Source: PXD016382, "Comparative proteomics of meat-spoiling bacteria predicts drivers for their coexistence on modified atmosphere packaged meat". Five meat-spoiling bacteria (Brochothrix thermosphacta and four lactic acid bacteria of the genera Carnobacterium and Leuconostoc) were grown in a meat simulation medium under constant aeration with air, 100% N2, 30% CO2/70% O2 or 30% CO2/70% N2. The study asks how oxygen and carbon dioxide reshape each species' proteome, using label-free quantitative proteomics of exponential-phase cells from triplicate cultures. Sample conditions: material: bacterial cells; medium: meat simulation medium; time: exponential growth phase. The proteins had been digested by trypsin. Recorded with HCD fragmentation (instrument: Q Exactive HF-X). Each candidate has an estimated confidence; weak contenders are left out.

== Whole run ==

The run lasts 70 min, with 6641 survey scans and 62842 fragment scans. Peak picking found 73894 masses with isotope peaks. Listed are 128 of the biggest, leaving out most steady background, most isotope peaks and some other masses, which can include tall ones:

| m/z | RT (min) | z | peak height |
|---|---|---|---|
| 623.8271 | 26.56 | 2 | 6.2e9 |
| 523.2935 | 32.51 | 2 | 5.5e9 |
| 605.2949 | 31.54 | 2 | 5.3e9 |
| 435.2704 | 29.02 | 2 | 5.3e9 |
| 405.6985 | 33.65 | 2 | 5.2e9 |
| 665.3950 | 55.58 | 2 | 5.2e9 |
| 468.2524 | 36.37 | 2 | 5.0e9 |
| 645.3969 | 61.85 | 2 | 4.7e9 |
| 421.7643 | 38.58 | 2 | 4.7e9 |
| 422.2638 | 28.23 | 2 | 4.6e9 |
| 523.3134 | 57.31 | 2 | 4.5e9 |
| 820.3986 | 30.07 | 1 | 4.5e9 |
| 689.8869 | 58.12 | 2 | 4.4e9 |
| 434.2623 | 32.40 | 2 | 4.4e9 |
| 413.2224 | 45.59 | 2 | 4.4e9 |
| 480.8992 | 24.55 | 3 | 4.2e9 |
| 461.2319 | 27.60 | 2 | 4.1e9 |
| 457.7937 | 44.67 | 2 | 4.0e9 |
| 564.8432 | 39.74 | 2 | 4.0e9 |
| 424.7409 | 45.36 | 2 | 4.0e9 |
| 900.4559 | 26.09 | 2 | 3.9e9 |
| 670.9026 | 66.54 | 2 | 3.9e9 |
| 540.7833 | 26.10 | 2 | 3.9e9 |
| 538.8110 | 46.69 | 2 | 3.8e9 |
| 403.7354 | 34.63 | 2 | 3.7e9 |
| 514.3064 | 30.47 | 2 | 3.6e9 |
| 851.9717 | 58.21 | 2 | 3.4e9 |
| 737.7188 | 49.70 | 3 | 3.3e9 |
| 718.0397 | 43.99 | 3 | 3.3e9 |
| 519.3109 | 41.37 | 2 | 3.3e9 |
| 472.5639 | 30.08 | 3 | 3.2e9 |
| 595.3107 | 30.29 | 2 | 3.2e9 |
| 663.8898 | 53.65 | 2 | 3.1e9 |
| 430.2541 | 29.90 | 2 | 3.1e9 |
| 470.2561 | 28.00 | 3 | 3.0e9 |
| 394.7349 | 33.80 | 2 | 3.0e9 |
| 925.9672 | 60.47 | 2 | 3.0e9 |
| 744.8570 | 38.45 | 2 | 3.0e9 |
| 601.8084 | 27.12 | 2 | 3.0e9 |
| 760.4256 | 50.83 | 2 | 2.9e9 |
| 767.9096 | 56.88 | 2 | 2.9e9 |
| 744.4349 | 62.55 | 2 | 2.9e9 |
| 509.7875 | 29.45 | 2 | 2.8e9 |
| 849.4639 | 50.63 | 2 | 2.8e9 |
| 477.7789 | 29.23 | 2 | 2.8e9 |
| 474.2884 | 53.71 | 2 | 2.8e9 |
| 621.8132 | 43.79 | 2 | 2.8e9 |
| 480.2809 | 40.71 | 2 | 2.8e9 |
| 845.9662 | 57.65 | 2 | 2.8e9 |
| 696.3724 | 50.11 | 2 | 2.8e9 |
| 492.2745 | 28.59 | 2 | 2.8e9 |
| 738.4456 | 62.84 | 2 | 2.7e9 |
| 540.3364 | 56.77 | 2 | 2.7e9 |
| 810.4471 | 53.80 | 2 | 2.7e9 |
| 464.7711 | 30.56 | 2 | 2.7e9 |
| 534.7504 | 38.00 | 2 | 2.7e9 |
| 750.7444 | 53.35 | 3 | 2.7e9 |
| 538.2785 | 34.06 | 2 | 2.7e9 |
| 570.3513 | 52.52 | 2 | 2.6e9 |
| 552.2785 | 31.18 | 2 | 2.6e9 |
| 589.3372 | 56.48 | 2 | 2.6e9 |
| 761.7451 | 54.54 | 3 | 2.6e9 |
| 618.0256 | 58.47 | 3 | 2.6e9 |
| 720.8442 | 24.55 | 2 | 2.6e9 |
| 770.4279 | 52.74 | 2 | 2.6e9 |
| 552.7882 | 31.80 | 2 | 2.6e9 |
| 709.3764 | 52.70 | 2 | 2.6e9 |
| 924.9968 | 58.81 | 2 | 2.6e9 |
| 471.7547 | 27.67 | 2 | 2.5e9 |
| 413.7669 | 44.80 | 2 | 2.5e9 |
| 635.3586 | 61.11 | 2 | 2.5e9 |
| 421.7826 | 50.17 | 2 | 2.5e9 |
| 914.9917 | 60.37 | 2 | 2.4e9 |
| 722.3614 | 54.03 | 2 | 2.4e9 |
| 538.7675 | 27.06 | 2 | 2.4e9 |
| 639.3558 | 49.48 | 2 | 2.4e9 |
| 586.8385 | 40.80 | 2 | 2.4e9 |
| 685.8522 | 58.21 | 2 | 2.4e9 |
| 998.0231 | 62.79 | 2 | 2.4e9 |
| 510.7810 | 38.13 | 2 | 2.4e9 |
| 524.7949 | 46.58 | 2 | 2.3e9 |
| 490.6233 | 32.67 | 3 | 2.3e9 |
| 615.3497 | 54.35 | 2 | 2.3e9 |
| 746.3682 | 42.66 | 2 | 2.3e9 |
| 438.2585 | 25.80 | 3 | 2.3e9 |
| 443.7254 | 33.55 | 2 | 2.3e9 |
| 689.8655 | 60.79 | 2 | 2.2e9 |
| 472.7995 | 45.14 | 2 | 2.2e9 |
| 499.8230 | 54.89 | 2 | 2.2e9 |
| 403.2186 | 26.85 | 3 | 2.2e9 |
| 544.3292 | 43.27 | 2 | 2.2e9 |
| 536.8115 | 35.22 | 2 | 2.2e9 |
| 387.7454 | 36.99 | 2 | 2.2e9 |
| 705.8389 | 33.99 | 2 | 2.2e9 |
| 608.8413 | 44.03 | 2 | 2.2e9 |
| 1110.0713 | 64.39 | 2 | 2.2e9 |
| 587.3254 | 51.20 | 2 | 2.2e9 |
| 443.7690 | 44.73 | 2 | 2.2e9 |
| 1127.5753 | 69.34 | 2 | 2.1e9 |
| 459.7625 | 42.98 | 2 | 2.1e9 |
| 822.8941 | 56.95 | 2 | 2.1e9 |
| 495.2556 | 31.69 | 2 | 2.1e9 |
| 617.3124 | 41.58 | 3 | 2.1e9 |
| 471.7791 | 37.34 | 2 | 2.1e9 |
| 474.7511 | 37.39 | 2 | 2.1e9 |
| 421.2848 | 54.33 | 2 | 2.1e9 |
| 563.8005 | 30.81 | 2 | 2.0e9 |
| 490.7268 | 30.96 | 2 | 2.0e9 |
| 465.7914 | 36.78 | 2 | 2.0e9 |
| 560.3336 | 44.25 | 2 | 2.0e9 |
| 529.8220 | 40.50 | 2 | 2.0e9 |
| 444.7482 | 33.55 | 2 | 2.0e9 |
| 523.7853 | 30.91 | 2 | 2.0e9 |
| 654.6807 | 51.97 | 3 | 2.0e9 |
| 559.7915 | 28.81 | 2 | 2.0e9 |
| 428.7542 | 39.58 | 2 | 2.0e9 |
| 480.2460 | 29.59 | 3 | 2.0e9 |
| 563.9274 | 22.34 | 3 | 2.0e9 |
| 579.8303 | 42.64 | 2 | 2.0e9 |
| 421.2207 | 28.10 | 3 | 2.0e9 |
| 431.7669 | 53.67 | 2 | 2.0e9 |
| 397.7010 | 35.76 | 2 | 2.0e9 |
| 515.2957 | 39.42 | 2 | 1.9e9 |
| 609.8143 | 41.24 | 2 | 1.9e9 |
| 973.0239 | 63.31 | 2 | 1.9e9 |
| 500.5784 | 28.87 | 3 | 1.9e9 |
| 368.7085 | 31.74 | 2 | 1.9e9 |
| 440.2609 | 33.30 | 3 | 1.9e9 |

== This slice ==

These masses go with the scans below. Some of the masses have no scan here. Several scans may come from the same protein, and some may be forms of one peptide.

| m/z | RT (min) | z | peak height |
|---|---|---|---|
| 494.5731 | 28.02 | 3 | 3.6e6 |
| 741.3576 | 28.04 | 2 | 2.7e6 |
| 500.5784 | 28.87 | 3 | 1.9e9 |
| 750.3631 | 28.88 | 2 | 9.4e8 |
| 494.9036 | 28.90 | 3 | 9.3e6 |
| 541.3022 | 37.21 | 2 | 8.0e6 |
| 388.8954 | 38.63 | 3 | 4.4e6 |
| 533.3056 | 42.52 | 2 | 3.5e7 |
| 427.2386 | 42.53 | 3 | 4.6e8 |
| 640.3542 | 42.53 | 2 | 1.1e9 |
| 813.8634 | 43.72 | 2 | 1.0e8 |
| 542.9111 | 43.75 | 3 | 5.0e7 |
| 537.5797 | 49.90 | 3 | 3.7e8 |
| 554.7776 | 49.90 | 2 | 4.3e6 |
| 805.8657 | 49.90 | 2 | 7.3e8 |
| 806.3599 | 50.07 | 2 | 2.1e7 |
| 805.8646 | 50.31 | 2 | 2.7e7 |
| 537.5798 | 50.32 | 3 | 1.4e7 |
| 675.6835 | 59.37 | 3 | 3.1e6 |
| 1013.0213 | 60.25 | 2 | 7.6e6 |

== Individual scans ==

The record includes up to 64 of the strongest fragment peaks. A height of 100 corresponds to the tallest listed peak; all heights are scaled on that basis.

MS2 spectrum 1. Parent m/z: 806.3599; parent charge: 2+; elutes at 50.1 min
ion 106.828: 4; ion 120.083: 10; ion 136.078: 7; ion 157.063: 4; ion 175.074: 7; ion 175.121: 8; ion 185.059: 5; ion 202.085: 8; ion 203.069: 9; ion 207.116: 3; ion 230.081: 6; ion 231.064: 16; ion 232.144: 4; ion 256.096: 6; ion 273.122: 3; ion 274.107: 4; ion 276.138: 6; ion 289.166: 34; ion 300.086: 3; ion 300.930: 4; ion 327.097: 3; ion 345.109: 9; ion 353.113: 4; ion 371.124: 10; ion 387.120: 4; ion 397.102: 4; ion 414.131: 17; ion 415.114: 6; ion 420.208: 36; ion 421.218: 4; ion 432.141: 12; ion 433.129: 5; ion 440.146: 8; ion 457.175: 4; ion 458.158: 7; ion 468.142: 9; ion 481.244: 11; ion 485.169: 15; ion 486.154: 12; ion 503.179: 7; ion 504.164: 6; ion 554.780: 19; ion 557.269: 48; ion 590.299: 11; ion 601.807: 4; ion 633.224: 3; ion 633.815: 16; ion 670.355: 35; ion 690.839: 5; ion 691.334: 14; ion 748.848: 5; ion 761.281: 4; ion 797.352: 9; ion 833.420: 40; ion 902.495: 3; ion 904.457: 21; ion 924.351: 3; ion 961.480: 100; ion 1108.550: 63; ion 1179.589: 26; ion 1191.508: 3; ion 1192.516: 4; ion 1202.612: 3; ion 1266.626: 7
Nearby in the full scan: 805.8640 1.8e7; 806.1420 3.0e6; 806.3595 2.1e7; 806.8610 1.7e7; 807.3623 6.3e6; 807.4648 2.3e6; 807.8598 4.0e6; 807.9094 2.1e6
Peaks accounted for: 175.121 -> y1 | 232.144 -> y2 | 289.166 -> y3 | 420.208 -> y4 | 557.269 -> y5 | 670.355 -> y6 | 833.420 -> y7 | 904.457 -> y8 | 961.480 -> y9 | 481.244 -> y9^2 | 1108.550 -> y10 | 554.780 -> y10^2 | 1179.589 -> y11 | 590.299 -> y11^2 | 1266.626 -> y12 | 633.815 -> y12^2 | 690.839 -> y13^2 | 231.064 -> b2 | 345.109 -> b3 | 432.141 -> b4 | 503.179 -> b5 | 327.097 -> b3-18 | 414.131 -> b4-18 | 415.114 -> b4-17 | 485.169 -> b5-18 | 486.154 -> b5-17 | 633.224 -> b6-17 | 761.281 -> b8-17 | 924.351 -> b9-17 | 203.069 -> a2 | 797.352 -> precursor-17^2 | 202.085 -> NS internal | 230.081 -> DN internal | 273.122 -> NSA internal | 276.138 -> AFG internal | 120.083 -> imm(F) | 136.078 -> imm(Y)
Best match: DDNSAFGAYLHMGGR at M+1 (0.90)

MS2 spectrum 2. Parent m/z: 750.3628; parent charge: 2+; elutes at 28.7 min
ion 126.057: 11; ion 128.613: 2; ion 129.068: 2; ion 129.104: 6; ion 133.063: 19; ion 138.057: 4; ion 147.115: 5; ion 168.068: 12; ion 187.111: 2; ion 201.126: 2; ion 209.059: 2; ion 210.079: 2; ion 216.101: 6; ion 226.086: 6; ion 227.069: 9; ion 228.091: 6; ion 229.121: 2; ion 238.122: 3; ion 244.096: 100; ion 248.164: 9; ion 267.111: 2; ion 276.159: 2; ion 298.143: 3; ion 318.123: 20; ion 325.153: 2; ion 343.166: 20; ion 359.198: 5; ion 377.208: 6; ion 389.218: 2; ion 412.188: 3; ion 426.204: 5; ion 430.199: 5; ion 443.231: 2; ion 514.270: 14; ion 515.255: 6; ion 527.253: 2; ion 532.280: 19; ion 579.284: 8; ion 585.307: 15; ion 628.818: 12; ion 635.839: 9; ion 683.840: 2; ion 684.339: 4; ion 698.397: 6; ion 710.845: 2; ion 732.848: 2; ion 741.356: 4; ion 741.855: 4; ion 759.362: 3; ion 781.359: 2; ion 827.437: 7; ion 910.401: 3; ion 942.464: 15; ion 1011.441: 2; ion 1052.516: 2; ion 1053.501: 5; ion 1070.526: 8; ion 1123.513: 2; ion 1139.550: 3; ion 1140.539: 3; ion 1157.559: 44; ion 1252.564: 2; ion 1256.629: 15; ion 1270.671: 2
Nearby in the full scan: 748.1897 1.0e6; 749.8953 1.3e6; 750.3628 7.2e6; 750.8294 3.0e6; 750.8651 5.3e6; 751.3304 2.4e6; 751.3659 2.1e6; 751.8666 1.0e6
Peaks accounted for: 147.115 -> y1 | 248.164 -> y2 | 377.208 -> y3 | 514.270 -> y4 | 585.307 -> y5 | 698.397 -> y6 | 827.437 -> y7 | 942.464 -> y8 | 1070.526 -> y9 | 1157.559 -> y10 | 579.284 -> y10^2 | 1256.629 -> y11 | 628.818 -> y11^2 | 244.096 -> b2 | 343.166 -> b3 | 430.199 -> b4 | 1123.513 -> b10 | 1252.564 -> b11 | 129.104 -> y1-18 | 359.198 -> y3-18 | 1052.516 -> y9-18 | 1053.501 -> y9-17 | 527.253 -> y9-17^2 | 1139.550 -> y10-18 | 1140.539 -> y10-17 | 683.840 -> y12-18^2 | 684.339 -> y12-17^2 | 226.086 -> b2-18 | 227.069 -> b2-17 | 325.153 -> b3-18 | 412.188 -> b4-18 | 216.101 -> a2 | 741.356 -> precursor-18^2 | 741.855 -> precursor-17^2 | 187.111 -> VS internal | 267.111 -> HE internal | 443.231 -> QVSQ internal
Best match: DQVSQDEIAHETK (0.99)

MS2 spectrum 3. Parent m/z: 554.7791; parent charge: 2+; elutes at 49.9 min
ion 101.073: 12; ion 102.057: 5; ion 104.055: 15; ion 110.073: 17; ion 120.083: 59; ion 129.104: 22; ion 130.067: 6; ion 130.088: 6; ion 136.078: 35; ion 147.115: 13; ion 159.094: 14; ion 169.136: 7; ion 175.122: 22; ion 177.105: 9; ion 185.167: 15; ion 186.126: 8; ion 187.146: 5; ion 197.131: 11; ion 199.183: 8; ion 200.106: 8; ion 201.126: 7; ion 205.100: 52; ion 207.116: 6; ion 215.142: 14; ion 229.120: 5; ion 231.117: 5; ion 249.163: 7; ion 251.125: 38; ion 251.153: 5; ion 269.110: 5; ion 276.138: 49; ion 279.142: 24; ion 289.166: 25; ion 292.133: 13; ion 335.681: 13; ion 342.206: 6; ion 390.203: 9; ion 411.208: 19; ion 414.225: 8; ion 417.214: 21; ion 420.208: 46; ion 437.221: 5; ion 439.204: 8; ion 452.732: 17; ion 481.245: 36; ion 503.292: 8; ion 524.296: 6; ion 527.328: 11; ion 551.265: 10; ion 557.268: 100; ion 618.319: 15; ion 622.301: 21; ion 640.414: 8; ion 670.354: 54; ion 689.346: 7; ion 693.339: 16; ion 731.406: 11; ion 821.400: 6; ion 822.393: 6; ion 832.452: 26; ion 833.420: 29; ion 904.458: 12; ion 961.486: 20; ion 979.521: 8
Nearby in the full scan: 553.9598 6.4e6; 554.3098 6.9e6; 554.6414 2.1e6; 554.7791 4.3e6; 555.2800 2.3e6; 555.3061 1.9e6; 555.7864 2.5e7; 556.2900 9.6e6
Peaks accounted for: 175.122 -> y1 | 289.166 -> y3 | 420.208 -> y4 | 557.268 -> y5 | 279.142 -> y5^2 | 670.354 -> y6 | 335.681 -> y6^2 | 833.420 -> y7 | 417.214 -> y7^2 | 904.458 -> y8 | 452.732 -> y8^2 | 961.486 -> y9 | 481.245 -> y9^2 | 205.100 -> b2 | 276.138 -> b3 | 439.204 -> b4 | 689.346 -> b6 | 177.105 -> a2 | 411.208 -> a4 | 251.153 -> LH internal | 269.110 -> HM internal | 292.133 -> GAY internal | 104.055 -> imm(M) | 110.073 -> imm(H) | 120.083 -> imm(F) | 136.078 -> imm(Y)
Best match: FGAYLHMGGR (0.99)

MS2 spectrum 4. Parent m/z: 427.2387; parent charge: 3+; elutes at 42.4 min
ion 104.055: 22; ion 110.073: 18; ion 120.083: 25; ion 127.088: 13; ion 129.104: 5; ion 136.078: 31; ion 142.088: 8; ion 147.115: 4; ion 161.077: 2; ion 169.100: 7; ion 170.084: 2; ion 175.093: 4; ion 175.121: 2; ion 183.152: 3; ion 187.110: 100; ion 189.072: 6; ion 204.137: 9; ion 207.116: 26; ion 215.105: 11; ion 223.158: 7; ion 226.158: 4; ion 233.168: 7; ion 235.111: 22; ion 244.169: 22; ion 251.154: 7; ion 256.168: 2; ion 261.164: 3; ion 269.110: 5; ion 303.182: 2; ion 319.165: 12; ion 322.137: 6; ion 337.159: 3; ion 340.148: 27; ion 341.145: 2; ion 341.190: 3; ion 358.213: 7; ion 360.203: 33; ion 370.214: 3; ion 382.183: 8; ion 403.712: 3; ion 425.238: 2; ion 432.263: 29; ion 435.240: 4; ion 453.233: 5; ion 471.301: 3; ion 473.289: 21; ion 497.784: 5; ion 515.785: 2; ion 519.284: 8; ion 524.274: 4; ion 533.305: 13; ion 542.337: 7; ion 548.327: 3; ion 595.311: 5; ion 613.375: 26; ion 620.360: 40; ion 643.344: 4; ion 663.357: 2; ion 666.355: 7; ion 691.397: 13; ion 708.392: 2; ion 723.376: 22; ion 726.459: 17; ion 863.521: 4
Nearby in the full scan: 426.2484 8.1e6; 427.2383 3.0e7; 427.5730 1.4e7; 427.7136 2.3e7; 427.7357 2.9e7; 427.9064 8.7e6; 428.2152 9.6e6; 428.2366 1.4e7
Peaks accounted for: 147.115 -> y1 | 244.169 -> y2 | 358.213 -> y3 | 471.301 -> y4 | 542.337 -> y5 | 613.375 -> y6 | 726.459 -> y7 | 863.521 -> y8 | 432.263 -> y8^2 | 497.784 -> y9^2 | 533.305 -> y10^2 | 215.105 -> b2 | 129.104 -> y1-18 | 226.158 -> y2-18 | 341.190 -> y3-17 | 187.110 -> a2 | 256.168 -> IAA internal | 340.148 -> AMH internal | 370.214 -> AAIN internal | 453.233 -> AMHI internal | 104.055 -> imm(M) | 110.073 -> imm(H)
Best match: DVAMHIAAINPK (0.99)

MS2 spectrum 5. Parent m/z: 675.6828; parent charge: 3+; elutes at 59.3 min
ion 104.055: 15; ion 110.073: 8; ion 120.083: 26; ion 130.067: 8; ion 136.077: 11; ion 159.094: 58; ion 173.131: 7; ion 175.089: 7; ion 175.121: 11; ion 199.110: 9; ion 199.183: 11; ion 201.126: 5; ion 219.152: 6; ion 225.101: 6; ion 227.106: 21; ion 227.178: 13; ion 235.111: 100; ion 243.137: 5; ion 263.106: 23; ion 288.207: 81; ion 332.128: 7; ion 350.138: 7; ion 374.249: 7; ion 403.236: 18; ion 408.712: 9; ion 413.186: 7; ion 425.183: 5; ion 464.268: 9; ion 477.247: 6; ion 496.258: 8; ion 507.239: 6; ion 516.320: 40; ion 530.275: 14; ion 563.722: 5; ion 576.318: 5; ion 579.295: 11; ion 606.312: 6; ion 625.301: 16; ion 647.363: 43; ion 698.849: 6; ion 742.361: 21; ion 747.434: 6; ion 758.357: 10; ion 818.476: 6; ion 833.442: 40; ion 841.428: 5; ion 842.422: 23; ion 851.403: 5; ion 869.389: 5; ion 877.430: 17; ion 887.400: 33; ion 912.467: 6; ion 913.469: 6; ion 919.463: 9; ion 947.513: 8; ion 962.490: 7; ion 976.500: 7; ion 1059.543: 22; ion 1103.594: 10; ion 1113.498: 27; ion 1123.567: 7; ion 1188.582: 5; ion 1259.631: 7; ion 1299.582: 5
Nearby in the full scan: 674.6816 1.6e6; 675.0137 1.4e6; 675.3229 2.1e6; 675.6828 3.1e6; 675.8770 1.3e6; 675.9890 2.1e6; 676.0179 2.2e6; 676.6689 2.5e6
Peaks accounted for: 747.434 -> y7 | 818.476 -> y8 | 947.513 -> y9 | 962.490 -> y19^2 | 130.067 -> y2-17^2 | 104.055 -> imm(M)
Best match: TASGTISSEIMEATTVIGEK (0.60); or another sequence or form (0.40)

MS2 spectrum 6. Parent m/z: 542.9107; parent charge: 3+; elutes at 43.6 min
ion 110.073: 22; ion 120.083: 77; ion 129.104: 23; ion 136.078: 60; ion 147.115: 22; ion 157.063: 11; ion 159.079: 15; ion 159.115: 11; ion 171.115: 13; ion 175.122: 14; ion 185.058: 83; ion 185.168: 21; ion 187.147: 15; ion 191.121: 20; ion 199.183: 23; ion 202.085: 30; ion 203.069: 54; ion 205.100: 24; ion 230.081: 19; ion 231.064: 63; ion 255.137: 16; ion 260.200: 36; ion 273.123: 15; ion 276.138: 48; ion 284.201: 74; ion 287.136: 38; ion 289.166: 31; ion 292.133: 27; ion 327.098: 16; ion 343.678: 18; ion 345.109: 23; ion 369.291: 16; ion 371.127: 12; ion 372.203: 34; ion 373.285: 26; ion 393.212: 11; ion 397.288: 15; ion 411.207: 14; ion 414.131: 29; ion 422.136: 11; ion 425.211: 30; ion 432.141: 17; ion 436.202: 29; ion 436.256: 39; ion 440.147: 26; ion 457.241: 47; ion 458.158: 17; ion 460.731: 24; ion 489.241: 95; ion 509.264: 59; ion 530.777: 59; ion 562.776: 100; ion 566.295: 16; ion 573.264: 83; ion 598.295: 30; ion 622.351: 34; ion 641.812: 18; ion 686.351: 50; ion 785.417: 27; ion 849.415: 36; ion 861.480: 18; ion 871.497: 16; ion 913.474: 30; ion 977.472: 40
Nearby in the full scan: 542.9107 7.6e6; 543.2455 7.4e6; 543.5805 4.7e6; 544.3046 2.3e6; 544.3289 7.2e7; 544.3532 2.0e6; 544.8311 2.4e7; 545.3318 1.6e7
Peaks accounted for: 175.122 -> y1 | 289.166 -> y3 | 436.202 -> y4 | 573.264 -> y5 | 287.136 -> y5^2 | 686.351 -> y6 | 343.678 -> y6^2 | 849.415 -> y7 | 425.211 -> y7^2 | 460.731 -> y8^2 | 977.472 -> y9 | 489.241 -> y9^2 | 562.776 -> y10^2 | 598.295 -> y11^2 | 641.812 -> y12^2 | 231.064 -> b2 | 345.109 -> b3 | 432.141 -> b4 | 372.203 -> y4-64 | 509.264 -> y5-64 | 255.137 -> y5-64^2 | 622.351 -> y6-64 | 785.417 -> y7-64 | 393.212 -> y7-64^2 | 913.474 -> y9-64 | 457.241 -> y9-64^2 | 530.777 -> y10-64^2 | 566.295 -> y11-64^2 | 327.098 -> b3-18 | 414.131 -> b4-18 | 203.069 -> a2 | 159.079 -> SA internal | 202.085 -> NS internal | 205.100 -> FG internal | 230.081 -> DN internal | 273.123 -> NSA internal | 276.138 -> AFG internal | 292.133 -> GAY internal | 110.073 -> imm(H) | 120.083 -> imm(F) | 136.078 -> imm(Y)
Best match: DDNSAFGAYLHM(+15.99)GGR (0.99)

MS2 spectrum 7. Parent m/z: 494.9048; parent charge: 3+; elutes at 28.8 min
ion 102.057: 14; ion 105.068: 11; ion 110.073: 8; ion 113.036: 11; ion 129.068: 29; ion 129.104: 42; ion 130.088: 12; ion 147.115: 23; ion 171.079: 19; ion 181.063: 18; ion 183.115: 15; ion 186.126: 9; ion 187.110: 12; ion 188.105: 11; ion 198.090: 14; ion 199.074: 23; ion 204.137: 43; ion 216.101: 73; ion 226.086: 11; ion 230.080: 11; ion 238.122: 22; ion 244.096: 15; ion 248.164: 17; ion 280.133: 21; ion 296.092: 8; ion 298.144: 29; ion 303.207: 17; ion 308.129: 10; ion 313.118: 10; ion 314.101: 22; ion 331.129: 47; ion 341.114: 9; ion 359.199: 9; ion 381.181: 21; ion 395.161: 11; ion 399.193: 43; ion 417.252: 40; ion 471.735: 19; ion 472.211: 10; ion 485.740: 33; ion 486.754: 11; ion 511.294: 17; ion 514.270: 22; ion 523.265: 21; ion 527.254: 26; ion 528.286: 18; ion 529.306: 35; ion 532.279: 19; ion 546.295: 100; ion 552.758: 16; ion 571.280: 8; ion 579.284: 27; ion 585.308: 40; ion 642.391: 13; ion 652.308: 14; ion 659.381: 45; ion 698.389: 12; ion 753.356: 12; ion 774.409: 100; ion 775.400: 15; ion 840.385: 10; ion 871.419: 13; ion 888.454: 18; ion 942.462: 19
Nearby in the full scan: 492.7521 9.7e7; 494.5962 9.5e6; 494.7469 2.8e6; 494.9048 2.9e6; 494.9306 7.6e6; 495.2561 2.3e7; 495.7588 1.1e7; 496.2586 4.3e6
Peaks accounted for: 147.115 -> y1 | 248.164 -> y2 | 514.270 -> y4 | 585.308 -> y5 | 698.389 -> y6 | 942.462 -> y8 | 471.735 -> y8^2 | 527.254 -> y9^2 | 244.096 -> b2 | 129.104 -> y1-18 | 130.088 -> y1-17 | 359.199 -> y3-18 | 226.086 -> b2-18 | 216.101 -> a2 | 280.133 -> VSQ(-17.03)-18 internal | 296.092 -> SQ(-17.03)D-18 internal | 298.144 -> VSQ(-17.03) internal | 314.101 -> SQ(-17.03)D internal | 102.057 -> imm(E) | 110.073 -> imm(H)
Best match: DQVSQ(-17.03)DEIAHETK (0.25); or DQ(-17.03)VSQDEIAHETK (0.10); or another sequence or form (0.65)
The peaks do not settle the modification site.

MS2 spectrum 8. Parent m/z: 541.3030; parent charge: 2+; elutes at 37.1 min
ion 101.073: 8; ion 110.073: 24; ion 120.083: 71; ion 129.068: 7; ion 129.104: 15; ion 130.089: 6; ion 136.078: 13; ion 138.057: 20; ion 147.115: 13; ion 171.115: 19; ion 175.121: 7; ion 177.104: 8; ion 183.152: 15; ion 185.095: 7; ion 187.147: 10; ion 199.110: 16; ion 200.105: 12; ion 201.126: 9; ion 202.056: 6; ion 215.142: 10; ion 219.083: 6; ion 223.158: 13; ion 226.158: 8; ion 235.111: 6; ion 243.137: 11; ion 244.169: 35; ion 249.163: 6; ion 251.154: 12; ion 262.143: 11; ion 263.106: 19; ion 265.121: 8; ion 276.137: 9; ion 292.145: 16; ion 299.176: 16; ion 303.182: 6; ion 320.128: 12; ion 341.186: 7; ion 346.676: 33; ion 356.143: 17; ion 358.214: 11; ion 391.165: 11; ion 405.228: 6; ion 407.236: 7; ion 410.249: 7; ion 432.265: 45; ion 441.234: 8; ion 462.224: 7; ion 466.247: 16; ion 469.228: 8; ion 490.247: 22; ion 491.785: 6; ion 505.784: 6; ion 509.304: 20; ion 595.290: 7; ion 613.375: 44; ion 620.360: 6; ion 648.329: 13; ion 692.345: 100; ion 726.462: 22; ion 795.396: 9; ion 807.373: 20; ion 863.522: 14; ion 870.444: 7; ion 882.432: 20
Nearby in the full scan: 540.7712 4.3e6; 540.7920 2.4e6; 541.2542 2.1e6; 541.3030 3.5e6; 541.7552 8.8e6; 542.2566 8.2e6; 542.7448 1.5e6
Against scan 4, the neutral mass is about 198.10 Da lighter. Recurring here: that scan's y1, y2, y3, y6, y7, y8 and y8^2.
Peaks accounted for: 147.115 -> y1 | 244.169 -> y2 | 358.214 -> y3 | 613.375 -> y6 | 726.462 -> y7 | 863.522 -> y8 | 432.265 -> y8^2 | 505.784 -> y9^2 | 219.083 -> b2 | 356.143 -> b3 | 469.228 -> b4 | 129.104 -> y1-18 | 130.089 -> y1-17 | 226.158 -> y2-18 | 341.186 -> y3-17 | 292.145 -> b3-64 | 405.228 -> b4-64 | 441.234 -> a4 | 509.304 -> precursor-64^2 | 299.176 -> AIN internal | 110.073 -> imm(H)
Best match: AM(+15.99)HIAAINPK (0.99)

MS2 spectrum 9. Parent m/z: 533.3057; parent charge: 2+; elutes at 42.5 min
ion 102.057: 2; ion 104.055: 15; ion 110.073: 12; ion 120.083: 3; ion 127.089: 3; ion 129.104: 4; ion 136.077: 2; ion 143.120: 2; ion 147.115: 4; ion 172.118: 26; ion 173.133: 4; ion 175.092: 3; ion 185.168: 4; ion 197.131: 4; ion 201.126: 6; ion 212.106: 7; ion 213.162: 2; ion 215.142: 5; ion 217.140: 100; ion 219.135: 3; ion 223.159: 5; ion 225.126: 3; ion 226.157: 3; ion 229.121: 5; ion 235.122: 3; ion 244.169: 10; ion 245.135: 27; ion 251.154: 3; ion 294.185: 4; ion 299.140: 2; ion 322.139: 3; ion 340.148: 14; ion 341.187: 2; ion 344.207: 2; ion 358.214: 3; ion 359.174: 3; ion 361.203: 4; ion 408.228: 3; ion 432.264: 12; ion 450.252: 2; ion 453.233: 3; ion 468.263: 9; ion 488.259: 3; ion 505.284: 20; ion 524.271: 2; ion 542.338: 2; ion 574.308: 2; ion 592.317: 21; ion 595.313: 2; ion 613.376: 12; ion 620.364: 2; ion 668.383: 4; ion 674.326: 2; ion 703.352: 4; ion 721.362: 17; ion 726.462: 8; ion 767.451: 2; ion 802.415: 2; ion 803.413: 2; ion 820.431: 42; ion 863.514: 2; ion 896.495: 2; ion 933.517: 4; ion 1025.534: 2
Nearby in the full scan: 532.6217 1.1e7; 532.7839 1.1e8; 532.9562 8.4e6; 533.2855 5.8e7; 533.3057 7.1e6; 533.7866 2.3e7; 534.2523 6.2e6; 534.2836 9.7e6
Relative to scan 8, the neutral mass is about 15.99 Da lighter. Recurring here: that scan's y1, y2, y3, y6, y7, y8 and y8^2. Shifted by that mass: that scan's b3 to 340.148, b4 to 453.233.
Peaks accounted for: 147.115 -> y1 | 244.169 -> y2 | 358.214 -> y3 | 542.338 -> y5 | 613.376 -> y6 | 726.462 -> y7 | 863.514 -> y8 | 432.264 -> y8^2 | 340.148 -> b3 | 453.233 -> b4 | 524.271 -> b5 | 595.313 -> b6 | 129.104 -> y1-18 | 226.157 -> y2-18 | 341.187 -> y3-17 | 322.139 -> b3-18 | 175.092 -> a2 | 104.055 -> imm(M) | 110.073 -> imm(H)
Best match: AMHIAAINPK (0.99)

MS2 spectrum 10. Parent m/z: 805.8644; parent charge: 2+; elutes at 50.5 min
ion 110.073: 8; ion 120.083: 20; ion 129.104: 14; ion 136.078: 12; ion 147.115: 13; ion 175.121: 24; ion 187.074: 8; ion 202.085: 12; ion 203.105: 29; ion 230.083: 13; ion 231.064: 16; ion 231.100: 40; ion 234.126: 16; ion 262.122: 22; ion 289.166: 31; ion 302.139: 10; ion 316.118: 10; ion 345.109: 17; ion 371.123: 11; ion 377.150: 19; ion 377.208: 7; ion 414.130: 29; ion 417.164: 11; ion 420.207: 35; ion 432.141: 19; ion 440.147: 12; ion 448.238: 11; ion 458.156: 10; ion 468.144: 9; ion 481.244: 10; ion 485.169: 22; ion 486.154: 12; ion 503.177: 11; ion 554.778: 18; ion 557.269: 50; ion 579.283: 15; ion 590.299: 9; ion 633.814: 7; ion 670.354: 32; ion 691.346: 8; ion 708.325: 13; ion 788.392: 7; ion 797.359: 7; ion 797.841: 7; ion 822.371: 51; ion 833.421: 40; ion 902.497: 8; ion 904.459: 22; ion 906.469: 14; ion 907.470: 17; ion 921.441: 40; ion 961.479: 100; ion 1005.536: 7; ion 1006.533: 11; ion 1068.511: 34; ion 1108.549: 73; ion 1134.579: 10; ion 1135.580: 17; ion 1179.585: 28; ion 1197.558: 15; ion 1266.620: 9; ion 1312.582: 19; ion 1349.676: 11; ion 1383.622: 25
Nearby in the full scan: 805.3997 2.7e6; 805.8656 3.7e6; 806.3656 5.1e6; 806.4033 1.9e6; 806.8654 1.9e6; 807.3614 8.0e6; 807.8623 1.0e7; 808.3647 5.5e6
Relative to scan 6, this peptide measures about 16.00 Da lighter. The peaks in common include that scan's b2, b3, b4, y1 and y3. Shifted by that mass: that scan's y4 to 420.207, y5 to 557.269, y6 to 670.354, y7 to 833.421, y9 to 961.479.
Peaks accounted for: 175.121 -> y1 | 289.166 -> y3 | 420.207 -> y4 | 557.269 -> y5 | 670.354 -> y6 | 833.421 -> y7 | 904.459 -> y8 | 961.479 -> y9 | 481.244 -> y9^2 | 1108.549 -> y10 | 554.778 -> y10^2 | 1179.585 -> y11 | 590.299 -> y11^2 | 1266.620 -> y12 | 633.814 -> y12^2 | 231.064 -> b2 | 345.109 -> b3 | 432.141 -> b4 | 503.177 -> b5 | 414.130 -> b4-18 | 485.169 -> b5-18 | 486.154 -> b5-17 | 797.359 -> precursor-17^2 | 202.085 -> NS internal | 110.073 -> imm(H) | 120.083 -> imm(F) | 136.078 -> imm(Y)
Best match: DDNSAFGAYLHMGGR (0.99)
Likely also present: NFDVEVVSDTVTER (2+, m/z 805.40): 262.122 -> b2 | 377.150 -> b3 | 906.469 -> y8 | 1005.536 -> y9 | 1134.579 -> y10

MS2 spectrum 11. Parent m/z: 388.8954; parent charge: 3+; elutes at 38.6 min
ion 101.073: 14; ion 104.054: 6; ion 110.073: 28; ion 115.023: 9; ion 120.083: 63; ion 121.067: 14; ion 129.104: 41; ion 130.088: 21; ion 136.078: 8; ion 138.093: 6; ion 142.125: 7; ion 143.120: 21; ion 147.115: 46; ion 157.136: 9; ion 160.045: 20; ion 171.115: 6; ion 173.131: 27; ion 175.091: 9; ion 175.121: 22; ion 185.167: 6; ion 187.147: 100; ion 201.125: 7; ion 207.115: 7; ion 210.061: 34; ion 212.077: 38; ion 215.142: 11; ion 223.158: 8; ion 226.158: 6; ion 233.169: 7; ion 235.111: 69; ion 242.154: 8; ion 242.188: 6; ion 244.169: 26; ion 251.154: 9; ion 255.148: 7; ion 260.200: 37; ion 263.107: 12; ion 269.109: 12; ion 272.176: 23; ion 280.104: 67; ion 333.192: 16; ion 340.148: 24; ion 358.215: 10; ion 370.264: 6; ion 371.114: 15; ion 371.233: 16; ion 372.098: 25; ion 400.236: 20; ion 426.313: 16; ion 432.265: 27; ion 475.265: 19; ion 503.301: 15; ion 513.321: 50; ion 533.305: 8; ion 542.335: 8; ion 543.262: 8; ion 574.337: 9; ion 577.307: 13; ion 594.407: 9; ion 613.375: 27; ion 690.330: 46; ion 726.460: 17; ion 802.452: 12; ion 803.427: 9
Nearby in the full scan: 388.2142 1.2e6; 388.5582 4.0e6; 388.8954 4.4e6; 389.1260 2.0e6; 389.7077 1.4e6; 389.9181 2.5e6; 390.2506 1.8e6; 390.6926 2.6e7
Against scan 9, the neutral mass is about 99.07 Da heavier. Shared peaks include scan 9's y1, y2, y3, y5, y6, y7 and y8^2.
Peaks accounted for: 147.115 -> y1 | 244.169 -> y2 | 358.215 -> y3 | 542.335 -> y5 | 613.375 -> y6 | 726.460 -> y7 | 432.265 -> y8^2 | 533.305 -> y10^2 | 171.115 -> b2 | 129.104 -> y1-18 | 130.088 -> y1-17 | 226.158 -> y2-18 | 143.120 -> a2 | 104.054 -> imm(M) | 110.073 -> imm(H)
Best match: VAMHIAAINPK (0.99)

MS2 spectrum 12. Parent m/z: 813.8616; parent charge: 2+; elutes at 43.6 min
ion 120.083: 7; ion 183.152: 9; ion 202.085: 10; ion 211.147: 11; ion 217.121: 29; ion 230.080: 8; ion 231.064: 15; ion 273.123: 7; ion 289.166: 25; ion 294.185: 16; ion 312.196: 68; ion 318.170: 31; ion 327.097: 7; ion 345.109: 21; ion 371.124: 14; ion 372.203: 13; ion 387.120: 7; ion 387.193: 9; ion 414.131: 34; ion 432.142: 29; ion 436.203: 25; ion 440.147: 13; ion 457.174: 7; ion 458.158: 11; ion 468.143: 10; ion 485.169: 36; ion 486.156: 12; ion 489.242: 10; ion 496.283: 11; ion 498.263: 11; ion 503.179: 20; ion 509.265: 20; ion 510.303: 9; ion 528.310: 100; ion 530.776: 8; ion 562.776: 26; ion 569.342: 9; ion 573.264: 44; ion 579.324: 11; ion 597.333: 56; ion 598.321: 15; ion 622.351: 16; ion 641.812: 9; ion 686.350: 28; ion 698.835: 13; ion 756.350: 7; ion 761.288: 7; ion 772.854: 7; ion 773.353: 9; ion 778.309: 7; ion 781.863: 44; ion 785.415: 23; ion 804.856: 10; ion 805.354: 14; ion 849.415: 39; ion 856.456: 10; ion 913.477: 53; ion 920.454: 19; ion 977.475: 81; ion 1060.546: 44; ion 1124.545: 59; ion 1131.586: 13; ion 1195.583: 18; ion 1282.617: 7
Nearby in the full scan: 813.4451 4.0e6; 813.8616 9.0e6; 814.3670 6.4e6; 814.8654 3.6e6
Same neutral mass as scan 6, in a different charge state and at about the same time. The peaks in common include that scan's y4, y5, y6, y7, y9, y9^2, y10^2 and y12^2.
Peaks accounted for: 289.166 -> y3 | 436.203 -> y4 | 573.264 -> y5 | 686.350 -> y6 | 849.415 -> y7 | 920.454 -> y8 | 977.475 -> y9 | 489.242 -> y9^2 | 1124.545 -> y10 | 562.776 -> y10^2 | 1195.583 -> y11 | 1282.617 -> y12 | 641.812 -> y12^2 | 698.835 -> y13^2 | 756.350 -> y14^2 | 231.064 -> b2 | 345.109 -> b3 | 432.142 -> b4 | 503.179 -> b5 | 778.309 -> b8 | 372.203 -> y4-64 | 509.265 -> y5-64 | 622.351 -> y6-64 | 785.415 -> y7-64 | 856.456 -> y8-64 | 913.477 -> y9-64 | 1060.546 -> y10-64 | 530.776 -> y10-64^2 | 1131.586 -> y11-64 | 327.097 -> b3-18 | 414.131 -> b4-18 | 485.169 -> b5-18 | 486.156 -> b5-17 | 761.288 -> b8-17 | 781.863 -> precursor-64^2 | 804.856 -> precursor-18^2 | 805.354 -> precursor-17^2 | 202.085 -> NS internal | 230.080 -> DN internal | 273.123 -> NSA internal | 120.083 -> imm(F)
Best match: DDNSAFGAYLHM(+15.99)GGR (0.99)

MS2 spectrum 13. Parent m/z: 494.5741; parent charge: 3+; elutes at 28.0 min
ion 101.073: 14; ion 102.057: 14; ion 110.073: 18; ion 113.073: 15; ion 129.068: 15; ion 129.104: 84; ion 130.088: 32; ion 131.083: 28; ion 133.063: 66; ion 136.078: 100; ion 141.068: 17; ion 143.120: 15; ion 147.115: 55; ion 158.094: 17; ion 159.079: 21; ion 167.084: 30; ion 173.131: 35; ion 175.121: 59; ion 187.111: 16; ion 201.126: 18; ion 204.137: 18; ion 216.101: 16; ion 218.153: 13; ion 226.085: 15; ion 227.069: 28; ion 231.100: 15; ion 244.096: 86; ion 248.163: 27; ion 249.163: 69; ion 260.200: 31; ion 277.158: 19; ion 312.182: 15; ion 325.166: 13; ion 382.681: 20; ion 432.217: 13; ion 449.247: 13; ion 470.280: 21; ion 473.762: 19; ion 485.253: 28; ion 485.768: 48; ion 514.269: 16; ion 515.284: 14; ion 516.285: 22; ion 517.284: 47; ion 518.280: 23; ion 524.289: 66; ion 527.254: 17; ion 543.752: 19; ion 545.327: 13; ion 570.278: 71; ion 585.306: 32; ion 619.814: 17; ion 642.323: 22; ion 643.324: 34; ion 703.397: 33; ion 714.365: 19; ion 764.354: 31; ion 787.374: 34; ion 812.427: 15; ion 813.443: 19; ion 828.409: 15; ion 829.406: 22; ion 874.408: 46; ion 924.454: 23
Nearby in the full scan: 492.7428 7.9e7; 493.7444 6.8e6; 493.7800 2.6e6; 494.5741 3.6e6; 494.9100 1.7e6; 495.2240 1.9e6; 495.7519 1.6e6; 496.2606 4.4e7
Compared with scan 2, the neutral mass is about 18.01 Da lighter. The peaks in common include that scan's b2, y1, y2, y4 and y5. Moved by the same mass, divided by the ion's charge: scan 2's y8 to 924.454, y10^2 to 570.278, y11^2 to 619.814.
Peaks accounted for: 147.115 -> y1 | 248.163 -> y2 | 514.269 -> y4 | 585.306 -> y5 | 924.454 -> y8 | 570.278 -> y10^2 | 619.814 -> y11^2 | 244.096 -> b2 | 129.104 -> y1-18 | 130.088 -> y1-17 | 226.085 -> b2-18 | 227.069 -> b2-17 | 216.101 -> a2 | 101.073 -> imm(Q) | 102.057 -> imm(E) | 110.073 -> imm(H)
Best match: DQVSQD(-18.01)EIAHETK (0.55); or DQVSQDE(-18.01)IAHETK (0.25); or another sequence or form (0.20)
The peaks do not settle the modification site.

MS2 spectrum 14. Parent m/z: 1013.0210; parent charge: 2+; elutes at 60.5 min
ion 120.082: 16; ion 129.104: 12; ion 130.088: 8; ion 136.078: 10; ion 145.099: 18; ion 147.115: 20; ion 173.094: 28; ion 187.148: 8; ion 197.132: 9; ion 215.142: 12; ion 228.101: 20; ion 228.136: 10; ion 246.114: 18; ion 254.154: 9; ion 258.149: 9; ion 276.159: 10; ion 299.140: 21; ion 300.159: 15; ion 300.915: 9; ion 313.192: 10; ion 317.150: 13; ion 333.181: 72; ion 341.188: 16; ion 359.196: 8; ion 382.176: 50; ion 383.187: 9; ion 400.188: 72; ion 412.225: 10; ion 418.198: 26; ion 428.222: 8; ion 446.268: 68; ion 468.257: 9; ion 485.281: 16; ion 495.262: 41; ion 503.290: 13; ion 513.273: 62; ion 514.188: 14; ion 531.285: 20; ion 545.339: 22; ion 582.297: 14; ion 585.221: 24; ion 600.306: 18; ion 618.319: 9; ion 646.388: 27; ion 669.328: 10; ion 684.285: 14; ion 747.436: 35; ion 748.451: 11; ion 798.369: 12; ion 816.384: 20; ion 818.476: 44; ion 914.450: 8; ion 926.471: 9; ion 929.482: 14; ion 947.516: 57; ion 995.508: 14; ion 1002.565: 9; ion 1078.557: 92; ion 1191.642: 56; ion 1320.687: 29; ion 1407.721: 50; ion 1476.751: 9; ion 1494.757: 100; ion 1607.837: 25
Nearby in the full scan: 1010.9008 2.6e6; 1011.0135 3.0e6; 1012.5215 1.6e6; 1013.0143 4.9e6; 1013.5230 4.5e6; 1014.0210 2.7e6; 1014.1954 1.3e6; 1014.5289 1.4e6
Peaks accounted for: 147.115 -> y1 | 276.159 -> y2 | 333.181 -> y3 | 446.268 -> y4 | 545.339 -> y5 | 646.388 -> y6 | 747.436 -> y7 | 818.476 -> y8 | 947.516 -> y9 | 1078.557 -> y10 | 1191.642 -> y11 | 1320.687 -> y12 | 1407.721 -> y13 | 1494.757 -> y14 | 1607.837 -> y15 | 173.094 -> b2 | 317.150 -> b4 | 418.198 -> b5 | 531.285 -> b6 | 618.319 -> b7 | 129.104 -> y1-18 | 130.088 -> y1-17 | 258.149 -> y2-18 | 1476.751 -> y14-18 | 299.140 -> b4-18 | 400.188 -> b5-18 | 513.273 -> b6-18 | 600.306 -> b7-18 | 816.384 -> b9-18 | 145.099 -> a2 | 503.290 -> a6 | 187.148 -> TI-28 internal | 197.132 -> TI-18 internal | 215.142 -> TI internal | 228.101 -> SGT-18 internal | 246.114 -> SGT internal | 300.159 -> IGE internal | 359.196 -> SGTI internal
Best match: TASGTISSEIMEATTVIGEK (0.99)

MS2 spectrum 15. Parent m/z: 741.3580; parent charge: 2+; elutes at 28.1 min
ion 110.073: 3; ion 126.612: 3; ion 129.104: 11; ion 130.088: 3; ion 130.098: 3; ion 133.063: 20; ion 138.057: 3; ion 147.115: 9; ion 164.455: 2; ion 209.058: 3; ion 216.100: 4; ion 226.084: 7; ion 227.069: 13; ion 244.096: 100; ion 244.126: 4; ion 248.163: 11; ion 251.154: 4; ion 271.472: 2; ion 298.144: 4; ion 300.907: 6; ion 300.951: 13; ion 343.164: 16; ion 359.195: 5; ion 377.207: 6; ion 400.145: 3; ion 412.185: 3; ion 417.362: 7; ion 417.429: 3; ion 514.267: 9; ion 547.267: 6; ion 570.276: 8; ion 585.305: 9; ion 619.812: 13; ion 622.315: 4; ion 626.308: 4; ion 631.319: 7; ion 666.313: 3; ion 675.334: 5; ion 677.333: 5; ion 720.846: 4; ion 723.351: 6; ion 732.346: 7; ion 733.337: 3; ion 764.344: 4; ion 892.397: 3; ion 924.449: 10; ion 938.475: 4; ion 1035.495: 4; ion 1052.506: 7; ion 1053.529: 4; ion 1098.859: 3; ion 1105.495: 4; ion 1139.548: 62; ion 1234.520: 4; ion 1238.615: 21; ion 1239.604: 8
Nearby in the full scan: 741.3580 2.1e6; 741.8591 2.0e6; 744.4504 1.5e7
Against scan 2, this peptide measures about 18.01 Da lighter. Shared peaks include scan 2's b2, b3, y1, y2, y3, y4 and y5. Shifted by that mass, divided by the ion's charge: that scan's b10 to 1105.495, y8 to 924.449, y9 to 1052.506, y10 to 1139.548, y10^2 to 570.276.
Peaks accounted for: 147.115 -> y1 | 248.163 -> y2 | 377.207 -> y3 | 514.267 -> y4 | 585.305 -> y5 | 924.449 -> y8 | 1052.506 -> y9 | 1139.548 -> y10 | 570.276 -> y10^2 | 1238.615 -> y11 | 619.812 -> y11^2 | 244.096 -> b2 | 343.164 -> b3 | 1105.495 -> b10 | 129.104 -> y1-18 | 130.088 -> y1-17 | 359.195 -> y3-18 | 1035.495 -> y9-17 | 675.334 -> y12-17^2 | 226.084 -> b2-18 | 227.069 -> b2-17 | 412.185 -> b4-18 | 216.100 -> a2 | 732.346 -> precursor-18^2 | 110.073 -> imm(H)
Best match: DQVSQD(-18.01)EIAHETK (0.60); or DQVSQDE(-18.01)IAHETK (0.30)
The peaks do not settle the modification site.

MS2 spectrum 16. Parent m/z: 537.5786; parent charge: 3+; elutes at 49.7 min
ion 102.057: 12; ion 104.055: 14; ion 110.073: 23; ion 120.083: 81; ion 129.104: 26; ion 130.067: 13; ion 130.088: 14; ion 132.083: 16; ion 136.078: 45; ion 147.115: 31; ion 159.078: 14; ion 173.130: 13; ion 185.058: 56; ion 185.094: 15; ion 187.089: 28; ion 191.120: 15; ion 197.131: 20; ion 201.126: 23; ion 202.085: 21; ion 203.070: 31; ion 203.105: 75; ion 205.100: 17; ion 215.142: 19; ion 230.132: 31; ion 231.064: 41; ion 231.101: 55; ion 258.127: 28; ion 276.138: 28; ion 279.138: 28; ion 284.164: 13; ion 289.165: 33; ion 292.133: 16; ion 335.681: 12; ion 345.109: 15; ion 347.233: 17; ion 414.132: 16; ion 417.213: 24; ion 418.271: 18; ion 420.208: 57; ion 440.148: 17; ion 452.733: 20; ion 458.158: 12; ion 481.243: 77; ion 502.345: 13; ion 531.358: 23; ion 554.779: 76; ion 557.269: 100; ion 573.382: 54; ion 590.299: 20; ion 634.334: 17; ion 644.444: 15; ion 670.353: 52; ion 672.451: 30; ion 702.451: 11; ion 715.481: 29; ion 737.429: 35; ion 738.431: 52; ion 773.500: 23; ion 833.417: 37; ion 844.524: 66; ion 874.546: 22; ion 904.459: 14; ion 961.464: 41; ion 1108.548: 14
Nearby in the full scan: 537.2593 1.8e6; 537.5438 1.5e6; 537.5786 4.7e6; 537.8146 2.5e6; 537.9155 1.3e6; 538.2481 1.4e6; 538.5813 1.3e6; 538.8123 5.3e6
Same neutral mass as scan 10, in a different charge state. Shared peaks include scan 10's y5, y6, y7, y8, y9^2, y10, y10^2 and y11^2.
Peaks accounted for: 289.165 -> y3 | 420.208 -> y4 | 557.269 -> y5 | 279.138 -> y5^2 | 670.353 -> y6 | 335.681 -> y6^2 | 833.417 -> y7 | 417.213 -> y7^2 | 904.459 -> y8 | 452.733 -> y8^2 | 481.243 -> y9^2 | 1108.548 -> y10 | 554.779 -> y10^2 | 590.299 -> y11^2 | 231.064 -> b2 | 345.109 -> b3 | 414.132 -> b4-18 | 203.070 -> a2 | 159.078 -> SA internal | 202.085 -> NS internal | 205.100 -> FG internal | 276.138 -> AFG internal | 292.133 -> GAY internal | 104.055 -> imm(M) | 110.073 -> imm(H) | 120.083 -> imm(F) | 136.078 -> imm(Y)
Best match: DDNSAFGAYLHMGGR (0.99)
Likely also present: TEEAILSALK (2+, m/z 537.81): 147.115 -> y1 | 231.101 -> b2 | 418.271 -> y4 | 531.358 -> y5 | 644.444 -> y6 | 715.481 -> y7 | 844.524 -> y8

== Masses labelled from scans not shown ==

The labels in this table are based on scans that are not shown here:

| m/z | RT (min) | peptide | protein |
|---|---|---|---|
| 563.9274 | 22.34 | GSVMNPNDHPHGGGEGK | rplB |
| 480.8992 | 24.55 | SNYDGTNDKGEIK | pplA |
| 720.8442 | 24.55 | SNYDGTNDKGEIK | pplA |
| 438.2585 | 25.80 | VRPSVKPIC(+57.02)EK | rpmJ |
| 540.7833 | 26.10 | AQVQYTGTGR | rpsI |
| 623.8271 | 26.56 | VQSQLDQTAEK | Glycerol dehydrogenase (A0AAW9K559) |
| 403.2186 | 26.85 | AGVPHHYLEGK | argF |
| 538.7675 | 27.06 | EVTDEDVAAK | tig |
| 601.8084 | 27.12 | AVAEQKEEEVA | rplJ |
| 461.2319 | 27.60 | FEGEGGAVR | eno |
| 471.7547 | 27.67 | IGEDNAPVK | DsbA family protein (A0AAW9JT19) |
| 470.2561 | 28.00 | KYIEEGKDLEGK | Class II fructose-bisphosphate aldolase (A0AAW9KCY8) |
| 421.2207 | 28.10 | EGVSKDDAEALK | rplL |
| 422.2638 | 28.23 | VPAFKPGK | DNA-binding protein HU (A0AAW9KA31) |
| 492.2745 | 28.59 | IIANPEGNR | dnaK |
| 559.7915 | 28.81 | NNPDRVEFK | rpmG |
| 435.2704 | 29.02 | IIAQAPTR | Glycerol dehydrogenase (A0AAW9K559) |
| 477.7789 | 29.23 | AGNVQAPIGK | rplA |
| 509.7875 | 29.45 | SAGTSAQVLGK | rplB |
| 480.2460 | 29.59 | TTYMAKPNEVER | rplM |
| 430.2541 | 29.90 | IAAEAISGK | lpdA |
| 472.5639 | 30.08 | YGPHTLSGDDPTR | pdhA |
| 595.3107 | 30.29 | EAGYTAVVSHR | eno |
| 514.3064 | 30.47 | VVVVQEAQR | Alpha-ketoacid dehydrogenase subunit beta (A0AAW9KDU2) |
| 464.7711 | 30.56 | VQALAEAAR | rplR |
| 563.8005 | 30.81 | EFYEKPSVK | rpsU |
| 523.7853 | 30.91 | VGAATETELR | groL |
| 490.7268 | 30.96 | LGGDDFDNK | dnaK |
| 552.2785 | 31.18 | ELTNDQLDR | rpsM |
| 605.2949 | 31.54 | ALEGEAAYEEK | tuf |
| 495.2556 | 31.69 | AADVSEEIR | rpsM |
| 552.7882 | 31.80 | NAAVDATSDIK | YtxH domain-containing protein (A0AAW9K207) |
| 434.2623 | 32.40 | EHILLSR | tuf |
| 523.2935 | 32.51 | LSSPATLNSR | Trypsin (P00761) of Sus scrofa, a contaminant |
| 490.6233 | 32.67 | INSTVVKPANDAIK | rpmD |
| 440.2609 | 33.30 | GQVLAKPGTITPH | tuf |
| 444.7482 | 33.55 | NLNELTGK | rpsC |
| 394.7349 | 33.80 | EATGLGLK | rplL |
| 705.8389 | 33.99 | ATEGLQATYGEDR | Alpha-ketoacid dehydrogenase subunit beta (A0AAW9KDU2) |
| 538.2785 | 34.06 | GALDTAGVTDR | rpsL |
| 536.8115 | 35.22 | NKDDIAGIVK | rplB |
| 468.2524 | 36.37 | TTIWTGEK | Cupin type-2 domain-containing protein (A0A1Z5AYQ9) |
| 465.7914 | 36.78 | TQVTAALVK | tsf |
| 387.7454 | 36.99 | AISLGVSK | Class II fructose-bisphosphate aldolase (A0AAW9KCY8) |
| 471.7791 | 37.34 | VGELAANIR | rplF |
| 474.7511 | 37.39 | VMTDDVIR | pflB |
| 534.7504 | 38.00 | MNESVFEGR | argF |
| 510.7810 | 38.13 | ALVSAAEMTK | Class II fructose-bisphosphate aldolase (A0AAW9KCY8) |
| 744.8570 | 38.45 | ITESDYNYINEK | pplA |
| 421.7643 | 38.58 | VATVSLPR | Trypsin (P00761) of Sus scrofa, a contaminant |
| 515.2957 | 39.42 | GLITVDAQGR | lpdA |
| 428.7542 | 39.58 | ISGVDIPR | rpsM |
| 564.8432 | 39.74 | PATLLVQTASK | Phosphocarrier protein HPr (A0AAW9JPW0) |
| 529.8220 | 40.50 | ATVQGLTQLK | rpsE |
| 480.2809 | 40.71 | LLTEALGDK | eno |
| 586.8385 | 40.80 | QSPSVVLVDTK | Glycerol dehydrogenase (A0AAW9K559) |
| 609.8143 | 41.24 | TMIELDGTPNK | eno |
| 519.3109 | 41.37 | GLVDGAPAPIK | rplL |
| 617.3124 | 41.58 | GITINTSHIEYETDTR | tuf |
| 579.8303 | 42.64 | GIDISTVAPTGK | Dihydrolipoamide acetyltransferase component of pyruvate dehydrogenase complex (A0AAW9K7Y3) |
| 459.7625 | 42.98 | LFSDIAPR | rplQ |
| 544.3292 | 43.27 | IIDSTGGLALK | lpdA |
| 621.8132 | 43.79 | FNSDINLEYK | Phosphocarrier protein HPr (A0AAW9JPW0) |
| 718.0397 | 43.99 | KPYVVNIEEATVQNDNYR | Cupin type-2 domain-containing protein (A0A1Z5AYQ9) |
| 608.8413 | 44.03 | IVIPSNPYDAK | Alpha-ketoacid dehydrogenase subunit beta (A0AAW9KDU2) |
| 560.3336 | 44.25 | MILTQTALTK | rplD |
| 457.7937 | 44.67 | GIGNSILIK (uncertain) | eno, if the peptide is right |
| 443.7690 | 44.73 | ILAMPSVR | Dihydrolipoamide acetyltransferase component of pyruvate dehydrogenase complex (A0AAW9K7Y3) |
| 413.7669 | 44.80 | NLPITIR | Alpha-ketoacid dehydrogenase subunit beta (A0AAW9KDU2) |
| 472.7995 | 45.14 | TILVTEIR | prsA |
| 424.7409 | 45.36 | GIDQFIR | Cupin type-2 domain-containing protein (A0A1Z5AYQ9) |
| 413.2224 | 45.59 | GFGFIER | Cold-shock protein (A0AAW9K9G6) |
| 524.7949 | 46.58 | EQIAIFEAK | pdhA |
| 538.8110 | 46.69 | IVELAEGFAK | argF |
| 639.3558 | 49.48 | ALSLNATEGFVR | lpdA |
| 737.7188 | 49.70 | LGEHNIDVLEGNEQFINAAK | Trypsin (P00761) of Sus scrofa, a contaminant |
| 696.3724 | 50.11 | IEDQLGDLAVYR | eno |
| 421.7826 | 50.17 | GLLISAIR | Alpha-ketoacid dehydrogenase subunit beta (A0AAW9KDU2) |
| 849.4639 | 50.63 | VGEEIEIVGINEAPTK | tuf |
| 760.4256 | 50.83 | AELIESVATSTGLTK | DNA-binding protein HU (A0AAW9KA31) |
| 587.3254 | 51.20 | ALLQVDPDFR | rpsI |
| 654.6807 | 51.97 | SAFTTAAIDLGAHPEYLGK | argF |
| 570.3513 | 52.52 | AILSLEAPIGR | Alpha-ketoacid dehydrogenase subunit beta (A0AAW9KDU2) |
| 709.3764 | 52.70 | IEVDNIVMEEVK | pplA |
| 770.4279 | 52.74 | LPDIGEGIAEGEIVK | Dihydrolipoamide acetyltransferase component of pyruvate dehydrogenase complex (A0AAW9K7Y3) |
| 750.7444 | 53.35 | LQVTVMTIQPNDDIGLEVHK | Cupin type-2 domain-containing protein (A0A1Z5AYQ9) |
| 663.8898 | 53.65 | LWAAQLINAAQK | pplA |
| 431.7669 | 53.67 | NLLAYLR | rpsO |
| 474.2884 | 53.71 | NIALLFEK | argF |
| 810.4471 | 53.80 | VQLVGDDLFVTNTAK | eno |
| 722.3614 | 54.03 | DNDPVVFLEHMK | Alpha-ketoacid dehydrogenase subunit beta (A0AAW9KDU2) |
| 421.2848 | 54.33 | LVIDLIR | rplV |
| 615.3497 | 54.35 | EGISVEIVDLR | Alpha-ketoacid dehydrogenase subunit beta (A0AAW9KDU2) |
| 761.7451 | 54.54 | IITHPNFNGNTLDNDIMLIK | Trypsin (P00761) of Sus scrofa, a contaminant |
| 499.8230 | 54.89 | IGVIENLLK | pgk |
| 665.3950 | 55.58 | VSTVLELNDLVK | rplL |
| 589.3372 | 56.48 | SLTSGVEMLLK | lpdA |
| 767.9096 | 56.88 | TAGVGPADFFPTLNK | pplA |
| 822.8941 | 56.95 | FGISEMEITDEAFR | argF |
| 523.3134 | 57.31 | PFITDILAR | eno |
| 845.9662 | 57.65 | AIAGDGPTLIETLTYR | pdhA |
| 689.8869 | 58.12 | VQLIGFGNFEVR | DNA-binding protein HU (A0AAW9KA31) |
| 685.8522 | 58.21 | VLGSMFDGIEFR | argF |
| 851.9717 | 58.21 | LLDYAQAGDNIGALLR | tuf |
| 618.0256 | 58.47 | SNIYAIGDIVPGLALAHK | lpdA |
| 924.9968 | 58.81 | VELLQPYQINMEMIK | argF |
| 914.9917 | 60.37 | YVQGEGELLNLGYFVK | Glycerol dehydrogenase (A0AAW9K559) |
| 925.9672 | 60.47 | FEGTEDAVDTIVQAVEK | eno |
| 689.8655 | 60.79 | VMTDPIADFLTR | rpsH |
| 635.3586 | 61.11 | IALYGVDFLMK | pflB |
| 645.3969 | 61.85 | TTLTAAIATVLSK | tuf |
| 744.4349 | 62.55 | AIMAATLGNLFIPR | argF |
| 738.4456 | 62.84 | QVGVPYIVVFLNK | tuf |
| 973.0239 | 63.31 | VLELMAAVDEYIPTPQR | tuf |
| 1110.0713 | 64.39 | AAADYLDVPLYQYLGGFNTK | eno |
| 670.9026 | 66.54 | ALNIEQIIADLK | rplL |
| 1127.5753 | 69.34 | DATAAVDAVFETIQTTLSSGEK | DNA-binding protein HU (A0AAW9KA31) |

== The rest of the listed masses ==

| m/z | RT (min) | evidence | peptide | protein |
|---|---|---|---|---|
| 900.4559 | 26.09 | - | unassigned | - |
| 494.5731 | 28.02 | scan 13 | DQVSQD(-18.01)EIAHETK (site uncertain) | tsf |
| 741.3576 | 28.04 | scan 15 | DQVSQD(-18.01)EIAHETK (site uncertain) | tsf |
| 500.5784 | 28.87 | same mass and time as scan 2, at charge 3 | DQVSQDEIAHETK | tsf |
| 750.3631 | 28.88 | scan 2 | DQVSQDEIAHETK | tsf |
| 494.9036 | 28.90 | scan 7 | DQVSQ(-17.03)DEIAHETK (only a guess) | tsf, if the peptide is right |
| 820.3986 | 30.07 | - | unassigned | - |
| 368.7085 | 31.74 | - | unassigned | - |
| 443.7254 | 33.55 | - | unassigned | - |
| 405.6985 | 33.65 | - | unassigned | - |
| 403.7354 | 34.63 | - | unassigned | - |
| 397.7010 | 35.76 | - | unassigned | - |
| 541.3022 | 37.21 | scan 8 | AM(+15.99)HIAAINPK | tsf |
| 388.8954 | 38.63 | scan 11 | VAMHIAAINPK | tsf |
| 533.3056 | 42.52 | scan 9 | AMHIAAINPK | tsf |
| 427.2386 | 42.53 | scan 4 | DVAMHIAAINPK | tsf |
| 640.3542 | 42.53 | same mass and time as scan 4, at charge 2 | DVAMHIAAINPK | tsf |
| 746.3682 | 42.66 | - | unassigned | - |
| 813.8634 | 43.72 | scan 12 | DDNSAFGAYLHM(+15.99)GGR | tsf |
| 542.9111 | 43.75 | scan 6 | DDNSAFGAYLHM(+15.99)GGR | tsf |
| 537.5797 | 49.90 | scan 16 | DDNSAFGAYLHMGGR | tsf |
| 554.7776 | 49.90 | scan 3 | FGAYLHMGGR | tsf |
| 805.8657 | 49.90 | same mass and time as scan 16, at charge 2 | DDNSAFGAYLHMGGR | tsf |
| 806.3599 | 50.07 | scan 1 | DDNSAFGAYLHMGGR at M+1 | tsf |
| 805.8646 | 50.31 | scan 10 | DDNSAFGAYLHMGGR | tsf |
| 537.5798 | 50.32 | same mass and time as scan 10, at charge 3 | DDNSAFGAYLHMGGR | tsf |
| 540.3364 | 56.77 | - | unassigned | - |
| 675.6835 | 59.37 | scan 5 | TASGTISSEIMEATTVIGEK (uncertain) | tsf, if the peptide is right |
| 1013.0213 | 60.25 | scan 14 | TASGTISSEIMEATTVIGEK | tsf |
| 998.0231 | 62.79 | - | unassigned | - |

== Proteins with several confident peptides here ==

- Scans 1, 2, 3, 4, 6, 8, 9, 10, 11, 12, 13, 14, 15 and 16: 7 peptides of Elongation factor Ts (tsf, A0AAW9JZS4). These scans cover residues 116-135, 147-161, 179-190 and 195-207 of its 293 residues. Scans 5 and 7 may belong here too.